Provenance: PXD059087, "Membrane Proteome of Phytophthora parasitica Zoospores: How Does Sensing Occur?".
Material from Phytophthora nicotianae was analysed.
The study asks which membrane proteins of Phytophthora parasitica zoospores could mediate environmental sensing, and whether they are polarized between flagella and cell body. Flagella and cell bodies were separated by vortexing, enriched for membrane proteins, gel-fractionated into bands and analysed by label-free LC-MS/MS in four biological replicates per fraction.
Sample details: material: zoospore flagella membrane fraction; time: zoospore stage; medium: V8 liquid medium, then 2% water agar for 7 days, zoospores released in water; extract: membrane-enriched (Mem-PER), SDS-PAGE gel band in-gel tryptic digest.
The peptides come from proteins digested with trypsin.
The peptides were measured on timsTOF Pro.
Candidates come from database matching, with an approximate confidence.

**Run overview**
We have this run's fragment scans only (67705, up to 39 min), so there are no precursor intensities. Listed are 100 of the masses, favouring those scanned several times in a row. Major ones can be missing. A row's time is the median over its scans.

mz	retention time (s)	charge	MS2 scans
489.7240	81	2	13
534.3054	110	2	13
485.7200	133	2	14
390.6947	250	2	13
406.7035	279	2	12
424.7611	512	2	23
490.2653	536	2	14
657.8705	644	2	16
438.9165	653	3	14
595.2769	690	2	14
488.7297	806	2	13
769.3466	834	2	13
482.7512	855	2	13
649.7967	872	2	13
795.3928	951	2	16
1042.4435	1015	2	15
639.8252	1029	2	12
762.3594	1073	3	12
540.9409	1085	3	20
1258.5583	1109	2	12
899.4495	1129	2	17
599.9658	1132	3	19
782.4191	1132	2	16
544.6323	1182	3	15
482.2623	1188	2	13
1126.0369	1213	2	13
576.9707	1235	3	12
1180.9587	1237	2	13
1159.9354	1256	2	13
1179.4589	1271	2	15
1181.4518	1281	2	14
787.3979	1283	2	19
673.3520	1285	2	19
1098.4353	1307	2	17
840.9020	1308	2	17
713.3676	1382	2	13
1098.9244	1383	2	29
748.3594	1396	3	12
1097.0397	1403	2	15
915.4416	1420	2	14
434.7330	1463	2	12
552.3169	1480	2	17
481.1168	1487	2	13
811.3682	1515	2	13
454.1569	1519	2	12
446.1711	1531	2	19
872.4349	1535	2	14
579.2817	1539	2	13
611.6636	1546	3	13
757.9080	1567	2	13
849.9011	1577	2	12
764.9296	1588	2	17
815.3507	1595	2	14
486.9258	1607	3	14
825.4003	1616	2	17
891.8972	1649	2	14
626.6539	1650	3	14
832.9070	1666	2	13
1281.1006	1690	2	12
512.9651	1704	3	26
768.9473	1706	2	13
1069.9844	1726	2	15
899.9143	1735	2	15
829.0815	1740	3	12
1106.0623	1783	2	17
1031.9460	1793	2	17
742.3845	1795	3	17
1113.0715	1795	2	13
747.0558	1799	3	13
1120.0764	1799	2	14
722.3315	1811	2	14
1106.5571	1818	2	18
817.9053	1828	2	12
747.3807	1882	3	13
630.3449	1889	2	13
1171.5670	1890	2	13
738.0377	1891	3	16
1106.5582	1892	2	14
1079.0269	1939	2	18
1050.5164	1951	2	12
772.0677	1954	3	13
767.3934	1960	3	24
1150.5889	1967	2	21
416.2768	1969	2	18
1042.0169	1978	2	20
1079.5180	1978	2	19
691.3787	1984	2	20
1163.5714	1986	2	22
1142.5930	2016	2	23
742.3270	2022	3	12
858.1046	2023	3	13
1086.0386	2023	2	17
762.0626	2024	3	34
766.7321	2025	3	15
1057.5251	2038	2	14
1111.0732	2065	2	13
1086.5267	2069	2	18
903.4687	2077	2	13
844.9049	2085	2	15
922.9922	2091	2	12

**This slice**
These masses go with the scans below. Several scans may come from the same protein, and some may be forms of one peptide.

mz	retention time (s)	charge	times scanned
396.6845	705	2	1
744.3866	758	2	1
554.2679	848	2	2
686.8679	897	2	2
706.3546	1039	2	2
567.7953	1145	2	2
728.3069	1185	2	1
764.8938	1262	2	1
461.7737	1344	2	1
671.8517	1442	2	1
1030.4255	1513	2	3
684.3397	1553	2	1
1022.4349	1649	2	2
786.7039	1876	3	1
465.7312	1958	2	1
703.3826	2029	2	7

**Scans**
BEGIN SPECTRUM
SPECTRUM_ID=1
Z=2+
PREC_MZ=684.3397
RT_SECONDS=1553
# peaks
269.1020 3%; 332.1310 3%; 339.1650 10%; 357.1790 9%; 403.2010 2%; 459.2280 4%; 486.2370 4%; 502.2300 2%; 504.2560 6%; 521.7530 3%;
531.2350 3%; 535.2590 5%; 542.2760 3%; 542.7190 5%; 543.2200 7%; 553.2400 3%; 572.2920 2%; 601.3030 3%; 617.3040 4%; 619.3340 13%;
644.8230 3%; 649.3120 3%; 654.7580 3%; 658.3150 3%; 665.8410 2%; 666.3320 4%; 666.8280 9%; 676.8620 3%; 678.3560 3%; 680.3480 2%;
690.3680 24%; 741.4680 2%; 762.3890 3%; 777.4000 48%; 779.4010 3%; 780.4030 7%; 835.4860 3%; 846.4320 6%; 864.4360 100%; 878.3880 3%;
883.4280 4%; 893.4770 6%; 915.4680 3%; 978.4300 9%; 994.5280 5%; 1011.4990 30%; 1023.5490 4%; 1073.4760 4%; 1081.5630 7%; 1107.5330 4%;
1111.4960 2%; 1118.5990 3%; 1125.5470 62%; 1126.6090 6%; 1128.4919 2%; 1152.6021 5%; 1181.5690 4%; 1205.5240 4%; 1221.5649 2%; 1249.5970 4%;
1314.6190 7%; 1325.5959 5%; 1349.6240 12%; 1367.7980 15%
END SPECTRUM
Possible identities:
1) EINFSSAEEITK (0.99)
From: GMP phosphodiesterase delta subunit domain-containing protein (L917_00780, W2LZF0)
Explained peaks: [(619.33, "y5+"), (690.37, "y6+"), (777.40, "y7+"), (864.44, "y8+"), (1011.50, "y9+"), (1125.55, "y10+"), (357.18, "b3+"), (878.39, "b8+"), (1221.56, "b11+"), (846.43, "y8-H2O+"), (1107.53, "y10-H2O+"), (339.17, "b3-H2O+"), (486.24, "b4-H2O+")]

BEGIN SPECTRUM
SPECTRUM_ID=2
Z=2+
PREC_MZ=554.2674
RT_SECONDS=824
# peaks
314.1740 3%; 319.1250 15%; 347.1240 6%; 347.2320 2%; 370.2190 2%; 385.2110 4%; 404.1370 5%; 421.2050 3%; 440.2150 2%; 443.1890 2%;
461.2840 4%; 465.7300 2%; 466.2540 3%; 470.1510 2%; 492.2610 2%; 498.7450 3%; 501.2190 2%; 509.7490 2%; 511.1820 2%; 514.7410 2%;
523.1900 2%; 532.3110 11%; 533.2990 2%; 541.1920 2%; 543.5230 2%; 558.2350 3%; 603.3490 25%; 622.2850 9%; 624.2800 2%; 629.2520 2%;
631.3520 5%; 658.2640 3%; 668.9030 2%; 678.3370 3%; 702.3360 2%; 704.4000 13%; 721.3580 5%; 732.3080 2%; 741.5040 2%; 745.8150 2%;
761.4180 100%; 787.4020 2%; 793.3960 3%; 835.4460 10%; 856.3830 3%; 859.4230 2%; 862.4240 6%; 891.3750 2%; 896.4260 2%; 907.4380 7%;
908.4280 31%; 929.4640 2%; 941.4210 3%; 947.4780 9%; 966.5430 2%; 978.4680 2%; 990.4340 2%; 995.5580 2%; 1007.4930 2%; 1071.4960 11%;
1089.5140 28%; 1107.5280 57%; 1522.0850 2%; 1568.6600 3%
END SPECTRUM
Possible identities:
1) C[Carbamidomethyl]WGTAAGGISK (0.99)
From: non-specific serine/threonine protein kinase (L917_19630, W2K5X0)
Explained peaks: [(347.23, "y3+"), (532.31, "y6+"), (603.35, "y7+"), (704.40, "y8+"), (761.42, "y9+"), (947.48, "y10+"), (347.12, "b2+"), (404.14, "b3+"), (465.73, "y10-NH3++"), (629.25, "b6-H2O+"), (856.38, "b9-H2O+"), (319.13, "a2+"), (1107.53, "precursor+")]
Apparently also in the isolation window: VVDAVSGAMEK/2 at m/z 553.29, with b3+ 314.17, b4+ 385.21, y6+ 622.29, y7+ 721.36

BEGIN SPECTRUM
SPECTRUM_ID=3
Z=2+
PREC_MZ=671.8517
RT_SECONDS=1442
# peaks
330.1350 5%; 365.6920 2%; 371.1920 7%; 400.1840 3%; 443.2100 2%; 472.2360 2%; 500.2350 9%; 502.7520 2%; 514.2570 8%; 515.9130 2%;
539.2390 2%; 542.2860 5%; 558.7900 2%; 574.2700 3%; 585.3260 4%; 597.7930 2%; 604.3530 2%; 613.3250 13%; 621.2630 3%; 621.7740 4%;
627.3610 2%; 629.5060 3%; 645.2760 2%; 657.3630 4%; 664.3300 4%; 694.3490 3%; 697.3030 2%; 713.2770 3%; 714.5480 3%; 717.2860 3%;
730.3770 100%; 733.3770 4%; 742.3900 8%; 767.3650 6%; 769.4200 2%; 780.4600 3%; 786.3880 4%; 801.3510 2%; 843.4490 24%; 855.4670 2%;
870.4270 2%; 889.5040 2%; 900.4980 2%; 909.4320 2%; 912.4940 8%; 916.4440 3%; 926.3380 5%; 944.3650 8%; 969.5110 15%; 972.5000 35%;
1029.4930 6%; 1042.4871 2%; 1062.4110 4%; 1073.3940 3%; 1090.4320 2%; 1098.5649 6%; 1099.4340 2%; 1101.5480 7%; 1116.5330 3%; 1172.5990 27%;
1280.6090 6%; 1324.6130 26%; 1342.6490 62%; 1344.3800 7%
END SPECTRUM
Possible identities:
1) VAAEELPELSER (0.90)
From: Grx4 family monothiol glutaredoxin (L917_13104, W2KRP6)
Explained peaks: [(730.38, "y6+"), (365.69, "y6++"), (843.45, "y7+"), (972.50, "y8+"), (1101.55, "y9+"), (1172.60, "y10+"), (371.19, "b4+"), (500.24, "b5+"), (613.33, "b6+"), (585.33, "a6+")]

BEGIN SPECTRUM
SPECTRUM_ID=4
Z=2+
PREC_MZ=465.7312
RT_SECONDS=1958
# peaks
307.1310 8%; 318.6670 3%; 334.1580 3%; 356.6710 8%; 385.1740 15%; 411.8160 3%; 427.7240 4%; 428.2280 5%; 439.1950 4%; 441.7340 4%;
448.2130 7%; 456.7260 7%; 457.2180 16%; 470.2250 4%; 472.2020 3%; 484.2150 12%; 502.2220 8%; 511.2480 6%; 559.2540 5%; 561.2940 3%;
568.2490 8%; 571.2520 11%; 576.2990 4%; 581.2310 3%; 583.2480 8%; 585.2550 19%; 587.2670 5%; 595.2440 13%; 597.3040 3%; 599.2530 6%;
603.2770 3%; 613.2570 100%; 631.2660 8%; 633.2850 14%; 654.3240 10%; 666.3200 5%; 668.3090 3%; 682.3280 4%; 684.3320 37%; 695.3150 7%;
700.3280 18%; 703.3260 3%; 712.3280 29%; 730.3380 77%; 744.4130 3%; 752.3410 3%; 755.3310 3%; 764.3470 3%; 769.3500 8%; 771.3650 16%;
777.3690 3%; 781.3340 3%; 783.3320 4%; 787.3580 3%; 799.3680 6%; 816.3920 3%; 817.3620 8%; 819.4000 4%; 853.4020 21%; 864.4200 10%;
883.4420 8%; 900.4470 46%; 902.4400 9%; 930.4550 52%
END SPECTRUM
Possible identities: unidentified

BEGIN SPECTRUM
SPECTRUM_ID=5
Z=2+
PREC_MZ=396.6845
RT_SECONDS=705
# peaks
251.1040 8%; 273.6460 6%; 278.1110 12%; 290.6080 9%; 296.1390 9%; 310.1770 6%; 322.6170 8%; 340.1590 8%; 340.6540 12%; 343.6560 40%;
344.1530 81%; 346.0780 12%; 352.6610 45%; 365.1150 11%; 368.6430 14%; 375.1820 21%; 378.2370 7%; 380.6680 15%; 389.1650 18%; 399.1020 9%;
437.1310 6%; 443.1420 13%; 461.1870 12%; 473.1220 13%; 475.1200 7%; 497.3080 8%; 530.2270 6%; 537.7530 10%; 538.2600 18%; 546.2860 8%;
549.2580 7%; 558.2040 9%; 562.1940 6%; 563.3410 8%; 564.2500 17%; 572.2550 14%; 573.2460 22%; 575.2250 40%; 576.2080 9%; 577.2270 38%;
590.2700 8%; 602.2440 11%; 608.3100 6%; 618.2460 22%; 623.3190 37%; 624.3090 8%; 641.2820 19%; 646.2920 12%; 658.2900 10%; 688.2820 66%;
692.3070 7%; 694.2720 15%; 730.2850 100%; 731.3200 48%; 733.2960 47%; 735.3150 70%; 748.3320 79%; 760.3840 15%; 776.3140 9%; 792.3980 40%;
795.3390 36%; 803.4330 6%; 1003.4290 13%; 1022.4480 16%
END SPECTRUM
Possible identities: no peptide assigned

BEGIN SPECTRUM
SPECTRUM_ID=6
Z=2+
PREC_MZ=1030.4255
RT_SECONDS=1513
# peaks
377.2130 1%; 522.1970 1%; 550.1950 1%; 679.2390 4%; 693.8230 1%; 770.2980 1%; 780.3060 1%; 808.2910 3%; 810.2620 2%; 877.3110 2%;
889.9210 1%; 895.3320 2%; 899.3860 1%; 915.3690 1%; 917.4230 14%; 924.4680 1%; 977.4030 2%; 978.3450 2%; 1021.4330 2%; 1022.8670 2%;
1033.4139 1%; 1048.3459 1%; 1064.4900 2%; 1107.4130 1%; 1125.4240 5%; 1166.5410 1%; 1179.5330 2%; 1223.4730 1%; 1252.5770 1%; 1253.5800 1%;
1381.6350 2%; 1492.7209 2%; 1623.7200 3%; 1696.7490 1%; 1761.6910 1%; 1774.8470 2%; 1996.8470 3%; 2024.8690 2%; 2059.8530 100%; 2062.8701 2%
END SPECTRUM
Possible identities:
1) M[Oxidation]TDWEESTFPAEDQETK (0.90)
From: Tetraspanin (L917_15144, W2KJ18)
Explained peaks: [(917.42, "y8+"), (1064.49, "y9+"), (1252.58, "y11+"), (1381.64, "y12+"), (1696.75, "y14+"), (550.20, "b4+"), (679.24, "b5+"), (808.29, "b6+"), (877.31, "b7-H2O+"), (978.35, "b8-H2O+"), (1125.42, "b9-H2O+"), (1021.43, "precursor-H2O++"), (2059.85, "precursor+"), (1253.58, "y11+ 13C")]

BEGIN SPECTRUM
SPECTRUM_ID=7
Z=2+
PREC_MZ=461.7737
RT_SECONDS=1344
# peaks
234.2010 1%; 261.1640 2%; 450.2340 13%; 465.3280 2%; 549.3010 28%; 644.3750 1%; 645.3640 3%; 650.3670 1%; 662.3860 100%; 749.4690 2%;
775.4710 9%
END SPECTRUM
Possible identities:
1) FILVSTSR (0.99)
From: non-specific serine/threonine protein kinase (L917_19630, W2K5X0)
Explained peaks: [(450.23, "y4+"), (549.30, "y5+"), (662.39, "y6+"), (775.47, "y7+"), (261.16, "b2+"), (644.38, "y6-H2O+"), (645.36, "y6-NH3+")]

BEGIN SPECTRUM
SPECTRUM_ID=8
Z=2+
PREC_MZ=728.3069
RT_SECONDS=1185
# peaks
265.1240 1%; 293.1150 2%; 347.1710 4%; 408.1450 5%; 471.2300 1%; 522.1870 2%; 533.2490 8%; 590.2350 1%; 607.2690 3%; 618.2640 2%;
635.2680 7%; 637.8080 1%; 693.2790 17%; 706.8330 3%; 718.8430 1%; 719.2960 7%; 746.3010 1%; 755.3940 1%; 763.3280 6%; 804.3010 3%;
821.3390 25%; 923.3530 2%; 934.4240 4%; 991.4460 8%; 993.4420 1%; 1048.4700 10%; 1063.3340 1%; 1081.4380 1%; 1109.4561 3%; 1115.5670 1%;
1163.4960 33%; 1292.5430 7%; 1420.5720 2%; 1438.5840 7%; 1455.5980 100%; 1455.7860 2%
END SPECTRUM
Possible identities:
1) YEDGGIQC[Carbamidomethyl]WGDR (0.99)
From: non-specific serine/threonine protein kinase (L917_19630, W2K5X0)
Explained peaks: [(347.17, "y3+"), (533.25, "y4+"), (693.28, "y5+"), (821.34, "y6+"), (934.42, "y7+"), (991.45, "y8+"), (1048.47, "y9+"), (1163.50, "y10+"), (1292.54, "y11+"), (293.12, "b2+"), (408.15, "b3+"), (522.19, "b5+"), (635.27, "b6+"), (763.33, "b7+"), (923.35, "b8+"), (1109.46, "b9+"), (746.30, "b7-NH3+"), (719.30, "precursor-H2O++"), (1455.60, "precursor+")]

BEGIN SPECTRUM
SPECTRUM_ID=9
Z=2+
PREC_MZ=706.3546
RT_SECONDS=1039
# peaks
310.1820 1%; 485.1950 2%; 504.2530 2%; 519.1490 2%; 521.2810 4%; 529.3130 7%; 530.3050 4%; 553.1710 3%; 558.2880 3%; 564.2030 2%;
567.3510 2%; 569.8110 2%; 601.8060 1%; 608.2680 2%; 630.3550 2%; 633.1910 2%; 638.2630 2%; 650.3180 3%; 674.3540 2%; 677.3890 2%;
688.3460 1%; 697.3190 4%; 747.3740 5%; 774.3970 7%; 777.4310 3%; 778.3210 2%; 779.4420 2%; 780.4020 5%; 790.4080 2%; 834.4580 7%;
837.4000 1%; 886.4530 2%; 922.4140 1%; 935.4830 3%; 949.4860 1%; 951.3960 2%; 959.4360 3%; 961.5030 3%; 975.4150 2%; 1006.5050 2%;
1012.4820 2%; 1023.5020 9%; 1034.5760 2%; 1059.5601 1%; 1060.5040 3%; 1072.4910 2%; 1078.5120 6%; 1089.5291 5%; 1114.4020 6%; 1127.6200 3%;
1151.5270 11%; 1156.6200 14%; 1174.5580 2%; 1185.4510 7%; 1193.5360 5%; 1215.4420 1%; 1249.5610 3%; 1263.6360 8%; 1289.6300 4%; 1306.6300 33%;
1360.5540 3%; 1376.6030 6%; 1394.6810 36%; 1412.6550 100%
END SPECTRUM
Possible identities:
1) LFQDQSYQQVR (0.90)
From: ABC transporter domain-containing protein (L917_08310, W2L7V0)
Explained peaks: [(530.31, "y4+"), (780.40, "y6+"), (1023.50, "y8+"), (1151.53, "y9+"), (504.25, "b4+")]

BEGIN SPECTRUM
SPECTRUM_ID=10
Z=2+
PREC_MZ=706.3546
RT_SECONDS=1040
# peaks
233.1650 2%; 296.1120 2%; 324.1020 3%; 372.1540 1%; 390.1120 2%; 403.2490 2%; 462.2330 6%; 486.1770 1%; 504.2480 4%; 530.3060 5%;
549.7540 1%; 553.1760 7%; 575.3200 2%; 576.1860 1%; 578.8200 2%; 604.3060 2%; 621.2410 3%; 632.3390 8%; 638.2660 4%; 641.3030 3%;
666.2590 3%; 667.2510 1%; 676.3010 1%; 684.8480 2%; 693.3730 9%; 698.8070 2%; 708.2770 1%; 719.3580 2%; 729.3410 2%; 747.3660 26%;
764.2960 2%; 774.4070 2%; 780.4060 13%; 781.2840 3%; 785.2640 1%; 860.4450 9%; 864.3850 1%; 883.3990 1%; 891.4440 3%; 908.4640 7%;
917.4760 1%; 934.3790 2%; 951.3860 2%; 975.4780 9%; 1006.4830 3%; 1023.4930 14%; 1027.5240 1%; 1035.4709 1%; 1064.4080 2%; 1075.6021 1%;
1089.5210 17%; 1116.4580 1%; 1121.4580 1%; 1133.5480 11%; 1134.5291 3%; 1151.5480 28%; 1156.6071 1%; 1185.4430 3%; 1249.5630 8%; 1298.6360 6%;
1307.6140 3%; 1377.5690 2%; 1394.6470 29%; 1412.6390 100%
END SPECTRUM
The same precursor as scan 9 and at about the same time. The peaks in common include that scan's b4+, y4+, y6+, y8+ and y9+.
Possible identities:
1) LFQDQSYQQVR (0.99)
From: ABC transporter domain-containing protein (L917_08310, W2L7V0)
Explained peaks: [(530.31, "y4+"), (693.37, "y5+"), (780.41, "y6+"), (908.46, "y7+"), (1023.49, "y8+"), (1151.55, "y9+"), (504.25, "b4+"), (891.44, "y7-NH3+"), (1133.55, "y9-H2O+"), (1134.53, "y9-NH3+"), (641.30, "y10-NH3++"), (233.17, "a2+"), (372.15, "internal QDQ")]

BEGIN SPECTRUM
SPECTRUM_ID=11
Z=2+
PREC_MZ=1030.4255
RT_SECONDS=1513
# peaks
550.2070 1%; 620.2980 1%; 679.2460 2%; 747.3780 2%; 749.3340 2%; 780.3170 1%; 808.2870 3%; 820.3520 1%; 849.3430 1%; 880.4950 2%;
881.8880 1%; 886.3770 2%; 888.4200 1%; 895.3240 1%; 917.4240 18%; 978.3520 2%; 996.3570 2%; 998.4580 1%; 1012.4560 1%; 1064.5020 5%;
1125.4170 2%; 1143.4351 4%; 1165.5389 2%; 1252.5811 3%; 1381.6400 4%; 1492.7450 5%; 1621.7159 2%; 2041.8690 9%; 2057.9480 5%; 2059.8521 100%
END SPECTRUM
The same precursor as scan 6 and at about the same time. Shared peaks include scan 6's b4+, b5+, b6+, y8+, y9+, y11+ and y12+.
Possible identities:
1) M[Oxidation]TDWEESTFPAEDQETK (0.99)
From: Tetraspanin (L917_15144, W2KJ18)
Explained peaks: [(620.30, "y5+"), (749.33, "y6+"), (820.35, "y7+"), (917.42, "y8+"), (1064.50, "y9+"), (1165.54, "y10+"), (1252.58, "y11+"), (1381.64, "y12+"), (550.21, "b4+"), (679.25, "b5+"), (808.29, "b6+"), (895.32, "b7+"), (996.36, "b8+"), (1143.44, "b9+"), (978.35, "b8-H2O+"), (1125.42, "b9-H2O+"), (2059.85, "precursor+")]

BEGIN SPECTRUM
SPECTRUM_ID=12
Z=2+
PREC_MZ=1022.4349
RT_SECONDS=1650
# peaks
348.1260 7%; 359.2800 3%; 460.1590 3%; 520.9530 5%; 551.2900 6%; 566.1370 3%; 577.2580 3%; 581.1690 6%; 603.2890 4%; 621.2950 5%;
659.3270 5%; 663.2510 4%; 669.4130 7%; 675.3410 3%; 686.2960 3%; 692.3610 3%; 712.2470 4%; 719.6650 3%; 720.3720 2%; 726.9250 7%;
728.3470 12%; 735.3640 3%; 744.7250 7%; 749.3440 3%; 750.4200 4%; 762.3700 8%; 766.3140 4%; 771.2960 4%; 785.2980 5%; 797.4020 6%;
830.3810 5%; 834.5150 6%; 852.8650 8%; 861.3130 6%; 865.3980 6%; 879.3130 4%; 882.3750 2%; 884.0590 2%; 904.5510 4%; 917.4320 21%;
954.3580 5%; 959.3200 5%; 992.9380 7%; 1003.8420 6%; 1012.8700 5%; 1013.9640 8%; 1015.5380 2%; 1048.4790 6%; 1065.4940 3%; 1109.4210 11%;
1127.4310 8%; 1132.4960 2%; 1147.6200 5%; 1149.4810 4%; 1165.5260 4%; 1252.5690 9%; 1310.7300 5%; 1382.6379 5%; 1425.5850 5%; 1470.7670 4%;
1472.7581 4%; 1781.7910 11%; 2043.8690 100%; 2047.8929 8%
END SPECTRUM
Relative to scan 6, the neutral mass is about 15.98 Da lighter. The peaks in common include scan 6's y8+ and y11+. Shifted by that mass: scan 6's b5+ to 663.25.
Possible identities:
1) MTDWEESTFPAEDQETK (0.90)
From: Tetraspanin (L917_15144, W2KJ18)
Explained peaks: [(749.34, "y6+"), (917.43, "y8+"), (1165.53, "y10+"), (1252.57, "y11+"), (348.13, "b3+"), (663.25, "b5+"), (879.31, "b7+"), (1127.43, "b9+"), (861.31, "b7-H2O+"), (1109.42, "b9-H2O+"), (2043.87, "precursor+")]

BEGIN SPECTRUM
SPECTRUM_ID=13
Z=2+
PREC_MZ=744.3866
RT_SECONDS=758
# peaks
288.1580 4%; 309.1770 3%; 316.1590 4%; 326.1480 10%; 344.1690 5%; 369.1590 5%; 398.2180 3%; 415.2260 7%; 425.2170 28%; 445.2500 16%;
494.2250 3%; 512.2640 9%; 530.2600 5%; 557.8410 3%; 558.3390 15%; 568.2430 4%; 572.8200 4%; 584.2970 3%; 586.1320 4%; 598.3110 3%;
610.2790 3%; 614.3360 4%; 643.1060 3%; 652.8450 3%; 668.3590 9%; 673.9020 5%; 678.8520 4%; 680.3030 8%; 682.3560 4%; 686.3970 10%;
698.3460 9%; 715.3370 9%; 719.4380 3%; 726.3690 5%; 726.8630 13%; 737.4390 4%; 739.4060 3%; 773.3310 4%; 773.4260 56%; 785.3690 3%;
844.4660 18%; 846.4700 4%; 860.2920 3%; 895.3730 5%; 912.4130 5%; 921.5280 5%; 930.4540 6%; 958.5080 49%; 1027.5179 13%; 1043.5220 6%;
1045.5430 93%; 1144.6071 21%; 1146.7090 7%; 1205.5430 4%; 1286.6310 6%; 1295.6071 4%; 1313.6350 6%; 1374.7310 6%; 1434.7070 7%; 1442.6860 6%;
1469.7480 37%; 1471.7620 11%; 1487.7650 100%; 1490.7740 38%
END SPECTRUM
Possible identities:
1) GGAGTVSNASQIAQAR (0.99)
From: Vesicle transport v-SNARE 13 (AM587_10014230, W2HBZ3)
Explained peaks: [(445.25, "y4+"), (558.34, "y5+"), (686.40, "y6+"), (773.43, "y7+"), (844.47, "y8+"), (958.51, "y9+"), (1045.54, "y10+"), (1144.61, "y11+"), (530.26, "b7+"), (715.34, "b9+"), (1043.52, "b12+"), (1313.64, "b15+"), (1027.52, "y10-H2O+"), (614.34, "y12-H2O++"), (678.85, "y14-NH3++"), (326.15, "b5-H2O+"), (425.22, "b6-H2O+"), (912.41, "b11-H2O+"), (1487.77, "precursor+"), (288.16, "internal TVS")]

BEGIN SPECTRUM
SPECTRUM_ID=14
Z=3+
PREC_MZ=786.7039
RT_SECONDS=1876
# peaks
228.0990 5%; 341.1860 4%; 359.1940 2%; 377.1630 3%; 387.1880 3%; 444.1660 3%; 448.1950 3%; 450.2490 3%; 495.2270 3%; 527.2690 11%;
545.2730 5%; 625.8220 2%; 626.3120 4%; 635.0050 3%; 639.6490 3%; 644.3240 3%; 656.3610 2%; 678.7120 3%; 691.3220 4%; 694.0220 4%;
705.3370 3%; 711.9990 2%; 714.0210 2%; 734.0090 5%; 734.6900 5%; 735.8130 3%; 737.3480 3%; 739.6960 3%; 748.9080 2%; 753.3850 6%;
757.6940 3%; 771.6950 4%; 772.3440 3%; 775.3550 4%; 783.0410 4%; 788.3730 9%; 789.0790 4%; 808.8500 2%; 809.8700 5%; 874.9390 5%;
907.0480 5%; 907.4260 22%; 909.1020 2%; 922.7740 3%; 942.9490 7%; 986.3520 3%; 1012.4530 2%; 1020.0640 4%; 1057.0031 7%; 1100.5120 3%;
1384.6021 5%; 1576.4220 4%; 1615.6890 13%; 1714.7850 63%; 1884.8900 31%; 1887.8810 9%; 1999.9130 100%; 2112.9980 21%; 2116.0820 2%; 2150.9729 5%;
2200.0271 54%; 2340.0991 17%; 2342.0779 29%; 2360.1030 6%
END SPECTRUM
Possible identities: no confident match

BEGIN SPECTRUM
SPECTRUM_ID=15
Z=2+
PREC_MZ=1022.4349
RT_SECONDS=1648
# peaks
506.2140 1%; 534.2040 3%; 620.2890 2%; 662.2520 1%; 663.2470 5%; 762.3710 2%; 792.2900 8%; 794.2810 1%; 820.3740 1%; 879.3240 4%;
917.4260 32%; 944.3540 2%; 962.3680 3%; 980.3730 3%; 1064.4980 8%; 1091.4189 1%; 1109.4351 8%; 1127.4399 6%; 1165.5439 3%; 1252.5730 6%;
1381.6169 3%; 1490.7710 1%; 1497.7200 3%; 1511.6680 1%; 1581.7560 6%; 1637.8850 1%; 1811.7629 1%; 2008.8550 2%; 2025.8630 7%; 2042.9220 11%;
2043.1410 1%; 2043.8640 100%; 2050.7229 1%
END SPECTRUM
The same precursor as scan 12 and at about the same time. Shared peaks include that scan's b5+, b7+, b9+, y8+, y10+ and y11+.
Possible identities:
1) MTDWEESTFPAEDQETK (0.99)
From: Tetraspanin (L917_15144, W2KJ18)
Explained peaks: [(620.29, "y5+"), (820.37, "y7+"), (917.43, "y8+"), (1064.50, "y9+"), (1165.54, "y10+"), (1252.57, "y11+"), (1381.62, "y12+"), (1811.76, "y15+"), (534.20, "b4+"), (663.25, "b5+"), (792.29, "b6+"), (879.32, "b7+"), (980.37, "b8+"), (1127.44, "b9+"), (962.37, "b8-H2O+"), (1109.44, "b9-H2O+"), (2043.86, "precursor+")]

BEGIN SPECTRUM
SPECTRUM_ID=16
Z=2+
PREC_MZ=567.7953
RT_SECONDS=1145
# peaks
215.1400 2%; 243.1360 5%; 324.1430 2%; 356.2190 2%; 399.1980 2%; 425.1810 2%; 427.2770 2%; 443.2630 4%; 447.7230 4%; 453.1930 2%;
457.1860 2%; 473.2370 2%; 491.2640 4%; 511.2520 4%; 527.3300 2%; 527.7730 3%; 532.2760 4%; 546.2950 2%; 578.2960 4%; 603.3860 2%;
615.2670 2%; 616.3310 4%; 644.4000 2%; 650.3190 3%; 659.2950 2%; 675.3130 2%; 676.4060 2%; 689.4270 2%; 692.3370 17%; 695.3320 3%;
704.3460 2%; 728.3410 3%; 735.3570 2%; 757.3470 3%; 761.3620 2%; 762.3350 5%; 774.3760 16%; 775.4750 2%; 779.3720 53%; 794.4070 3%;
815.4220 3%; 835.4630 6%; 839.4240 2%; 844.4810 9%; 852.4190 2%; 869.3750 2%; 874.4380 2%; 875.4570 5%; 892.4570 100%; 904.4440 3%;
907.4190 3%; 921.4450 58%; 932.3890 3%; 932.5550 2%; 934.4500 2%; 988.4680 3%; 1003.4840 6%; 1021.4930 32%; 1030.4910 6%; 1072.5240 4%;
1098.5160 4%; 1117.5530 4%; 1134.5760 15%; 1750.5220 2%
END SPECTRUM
Possible identities:
1) IEISNSSWAK (0.99)
From: GMP phosphodiesterase delta subunit domain-containing protein (L917_00780, W2LZF0)
Explained peaks: [(491.26, "y4+"), (578.30, "y5+"), (692.34, "y6+"), (779.37, "y7+"), (892.46, "y8+"), (1021.49, "y9+"), (511.25, "y9++"), (243.14, "b2+"), (356.22, "b3+"), (988.47, "b9+"), (675.31, "y6-NH3+"), (761.36, "y7-H2O+"), (762.34, "y7-NH3+"), (874.44, "y8-H2O+"), (1003.48, "y9-H2O+"), (215.14, "a2+"), (1134.58, "precursor+")]

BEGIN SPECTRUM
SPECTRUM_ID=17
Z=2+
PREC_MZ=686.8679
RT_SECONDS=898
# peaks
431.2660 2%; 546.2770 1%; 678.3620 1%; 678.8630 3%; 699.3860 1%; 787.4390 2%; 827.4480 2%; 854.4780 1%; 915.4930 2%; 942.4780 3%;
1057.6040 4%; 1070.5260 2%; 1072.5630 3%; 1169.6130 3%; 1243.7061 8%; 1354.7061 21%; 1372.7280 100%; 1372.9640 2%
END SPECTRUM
Possible identities:
1) EWK[Methyl]QLQDAGVGK (0.40)
From: GMP phosphodiesterase delta subunit domain-containing protein (L917_00780, W2LZF0), if the peptide is right
Explained peaks: [(431.27, "y5+"), (787.44, "y8+"), (915.49, "y9+"), (1057.60, "y10+"), (1243.71, "y11+"), (699.39, "b5+"), (827.45, "b6+"), (942.48, "b7+"), (1070.53, "b9+"), (1169.61, "b10+"), (678.36, "precursor-NH3++"), (1372.73, "precursor+")]

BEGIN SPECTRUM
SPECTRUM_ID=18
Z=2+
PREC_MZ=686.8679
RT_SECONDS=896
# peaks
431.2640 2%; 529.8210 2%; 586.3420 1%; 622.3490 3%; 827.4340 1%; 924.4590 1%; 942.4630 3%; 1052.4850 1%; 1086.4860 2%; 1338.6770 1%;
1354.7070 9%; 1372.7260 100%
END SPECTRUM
Possible identities:
1) EWK[Methyl]QLQDAGVGK (0.30)
2) E[Methyl]WKQLQDAGVGK (0.05)
Too few site-determining ions to place the modification firmly.
From: GMP phosphodiesterase delta subunit domain-containing protein (L917_00780, W2LZF0), if the peptide is right
Explained peaks (top candidate): [(431.26, "y5+"), (622.35, "y11++"), (827.43, "b6+"), (942.46, "b7+"), (924.46, "b7-H2O+"), (1372.73, "precursor+")]

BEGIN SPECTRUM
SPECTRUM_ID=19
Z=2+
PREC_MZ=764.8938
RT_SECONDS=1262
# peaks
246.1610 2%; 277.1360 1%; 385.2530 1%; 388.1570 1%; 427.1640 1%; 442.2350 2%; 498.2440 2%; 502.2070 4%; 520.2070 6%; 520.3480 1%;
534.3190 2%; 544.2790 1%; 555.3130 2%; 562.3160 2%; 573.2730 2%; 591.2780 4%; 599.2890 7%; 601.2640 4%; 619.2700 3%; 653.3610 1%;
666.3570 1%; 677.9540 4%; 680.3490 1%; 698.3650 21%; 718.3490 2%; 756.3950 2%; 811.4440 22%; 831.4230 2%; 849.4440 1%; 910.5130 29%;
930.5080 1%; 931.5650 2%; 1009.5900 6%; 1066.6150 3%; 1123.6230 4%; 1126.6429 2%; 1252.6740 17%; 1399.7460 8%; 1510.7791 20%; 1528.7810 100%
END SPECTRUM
Possible identities:
1) EFEGGVVIVTHDAR (0.99)
From: ABC transporter domain-containing protein (L917_08310, W2L7V0)
Explained peaks: [(246.16, "y2+"), (498.24, "y4+"), (599.29, "y5+"), (698.37, "y6+"), (811.44, "y7+"), (910.51, "y8+"), (1009.59, "y9+"), (1066.62, "y10+"), (1123.62, "y11+"), (562.32, "y11++"), (1252.67, "y12+"), (1399.75, "y13+"), (520.21, "b5+"), (619.27, "b6+"), (718.35, "b7+"), (831.42, "b8+"), (930.51, "b9+"), (680.35, "y6-H2O+"), (388.16, "b3-H2O+"), (601.26, "b6-H2O+"), (591.28, "a6+"), (756.40, "precursor-NH3++"), (1528.78, "precursor+")]

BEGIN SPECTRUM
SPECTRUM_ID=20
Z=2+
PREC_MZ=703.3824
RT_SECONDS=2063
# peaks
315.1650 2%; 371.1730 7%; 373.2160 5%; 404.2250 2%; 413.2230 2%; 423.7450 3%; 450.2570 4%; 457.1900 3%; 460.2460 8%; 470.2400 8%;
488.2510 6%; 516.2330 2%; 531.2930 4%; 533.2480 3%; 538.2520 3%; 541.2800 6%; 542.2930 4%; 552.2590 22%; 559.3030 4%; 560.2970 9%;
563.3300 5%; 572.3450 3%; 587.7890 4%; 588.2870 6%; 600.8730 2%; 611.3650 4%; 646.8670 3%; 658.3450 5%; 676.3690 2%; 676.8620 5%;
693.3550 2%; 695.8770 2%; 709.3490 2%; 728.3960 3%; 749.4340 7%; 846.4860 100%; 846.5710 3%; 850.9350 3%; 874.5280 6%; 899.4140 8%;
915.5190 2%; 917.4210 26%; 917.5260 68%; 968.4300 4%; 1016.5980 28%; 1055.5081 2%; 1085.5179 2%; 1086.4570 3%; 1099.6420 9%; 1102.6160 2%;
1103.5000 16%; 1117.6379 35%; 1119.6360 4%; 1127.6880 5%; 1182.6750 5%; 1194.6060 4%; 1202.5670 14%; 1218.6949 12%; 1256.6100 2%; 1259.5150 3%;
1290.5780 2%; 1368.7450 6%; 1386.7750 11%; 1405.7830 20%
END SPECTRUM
Possible identities: unidentified
Seems to contain ions of: WTTVAPSVLFQR/2 at m/z 702.89, with b4+ 488.25, y4+ 563.33, y6+ 749.43, y7+ 846.49, y8+ 917.53, y10+ 1117.64

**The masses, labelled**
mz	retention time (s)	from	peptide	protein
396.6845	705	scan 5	unknown	-
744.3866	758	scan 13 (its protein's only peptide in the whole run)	GGAGTVSNASQIAQAR	Vesicle transport v-SNARE 13 (W2HBZ3) (rests on one peptide)
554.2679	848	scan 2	C[Carbamidomethyl]WGTAAGGISK	non-specific serine/threonine protein kinase (W2K5X0)
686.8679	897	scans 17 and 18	EWK[Methyl]QLQDAGVGK (only a guess)	GMP phosphodiesterase delta subunit domain-containing protein (W2LZF0), if the peptide is right
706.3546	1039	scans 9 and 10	LFQDQSYQQVR	ABC transporter domain-containing protein (W2L7V0)
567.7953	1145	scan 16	IEISNSSWAK	GMP phosphodiesterase delta subunit domain-containing protein (W2LZF0)
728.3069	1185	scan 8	YEDGGIQC[Carbamidomethyl]WGDR	non-specific serine/threonine protein kinase (W2K5X0)
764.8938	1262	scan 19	EFEGGVVIVTHDAR	ABC transporter domain-containing protein (W2L7V0)
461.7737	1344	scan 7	FILVSTSR	non-specific serine/threonine protein kinase (W2K5X0)
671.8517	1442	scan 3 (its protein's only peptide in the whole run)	VAAEELPELSER	Grx4 family monothiol glutaredoxin (W2KRP6) (rests on one peptide)
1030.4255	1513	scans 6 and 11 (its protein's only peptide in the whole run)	M[Oxidation]TDWEESTFPAEDQETK	Tetraspanin (W2KJ18) (rests on one peptide)
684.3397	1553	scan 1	EINFSSAEEITK	GMP phosphodiesterase delta subunit domain-containing protein (W2LZF0)
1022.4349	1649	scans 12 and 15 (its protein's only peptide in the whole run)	MTDWEESTFPAEDQETK	Tetraspanin (W2KJ18) (rests on one peptide)
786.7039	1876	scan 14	unknown	-
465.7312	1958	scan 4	unknown	-
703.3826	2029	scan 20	unknown	-

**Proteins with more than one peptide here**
- Scans 1 and 16: 2 peptides of GMP phosphodiesterase delta subunit domain-containing protein (L917_00780, W2LZF0). These scans cover residues 66-75 and 129-140 of its 217 residues. Scans 17 and 18 may belong here too.
- Scans 2, 7 and 8: 3 peptides of non-specific serine/threonine protein kinase (L917_19630, W2K5X0). These scans cover residues 149-159, 242-249 and 294-305 of its 317 residues.
- Scans 9, 10 and 19: 2 peptides of ABC transporter domain-containing protein (L917_08310, W2L7V0). These scans cover residues 720-730 and 794-807 of its 880 residues.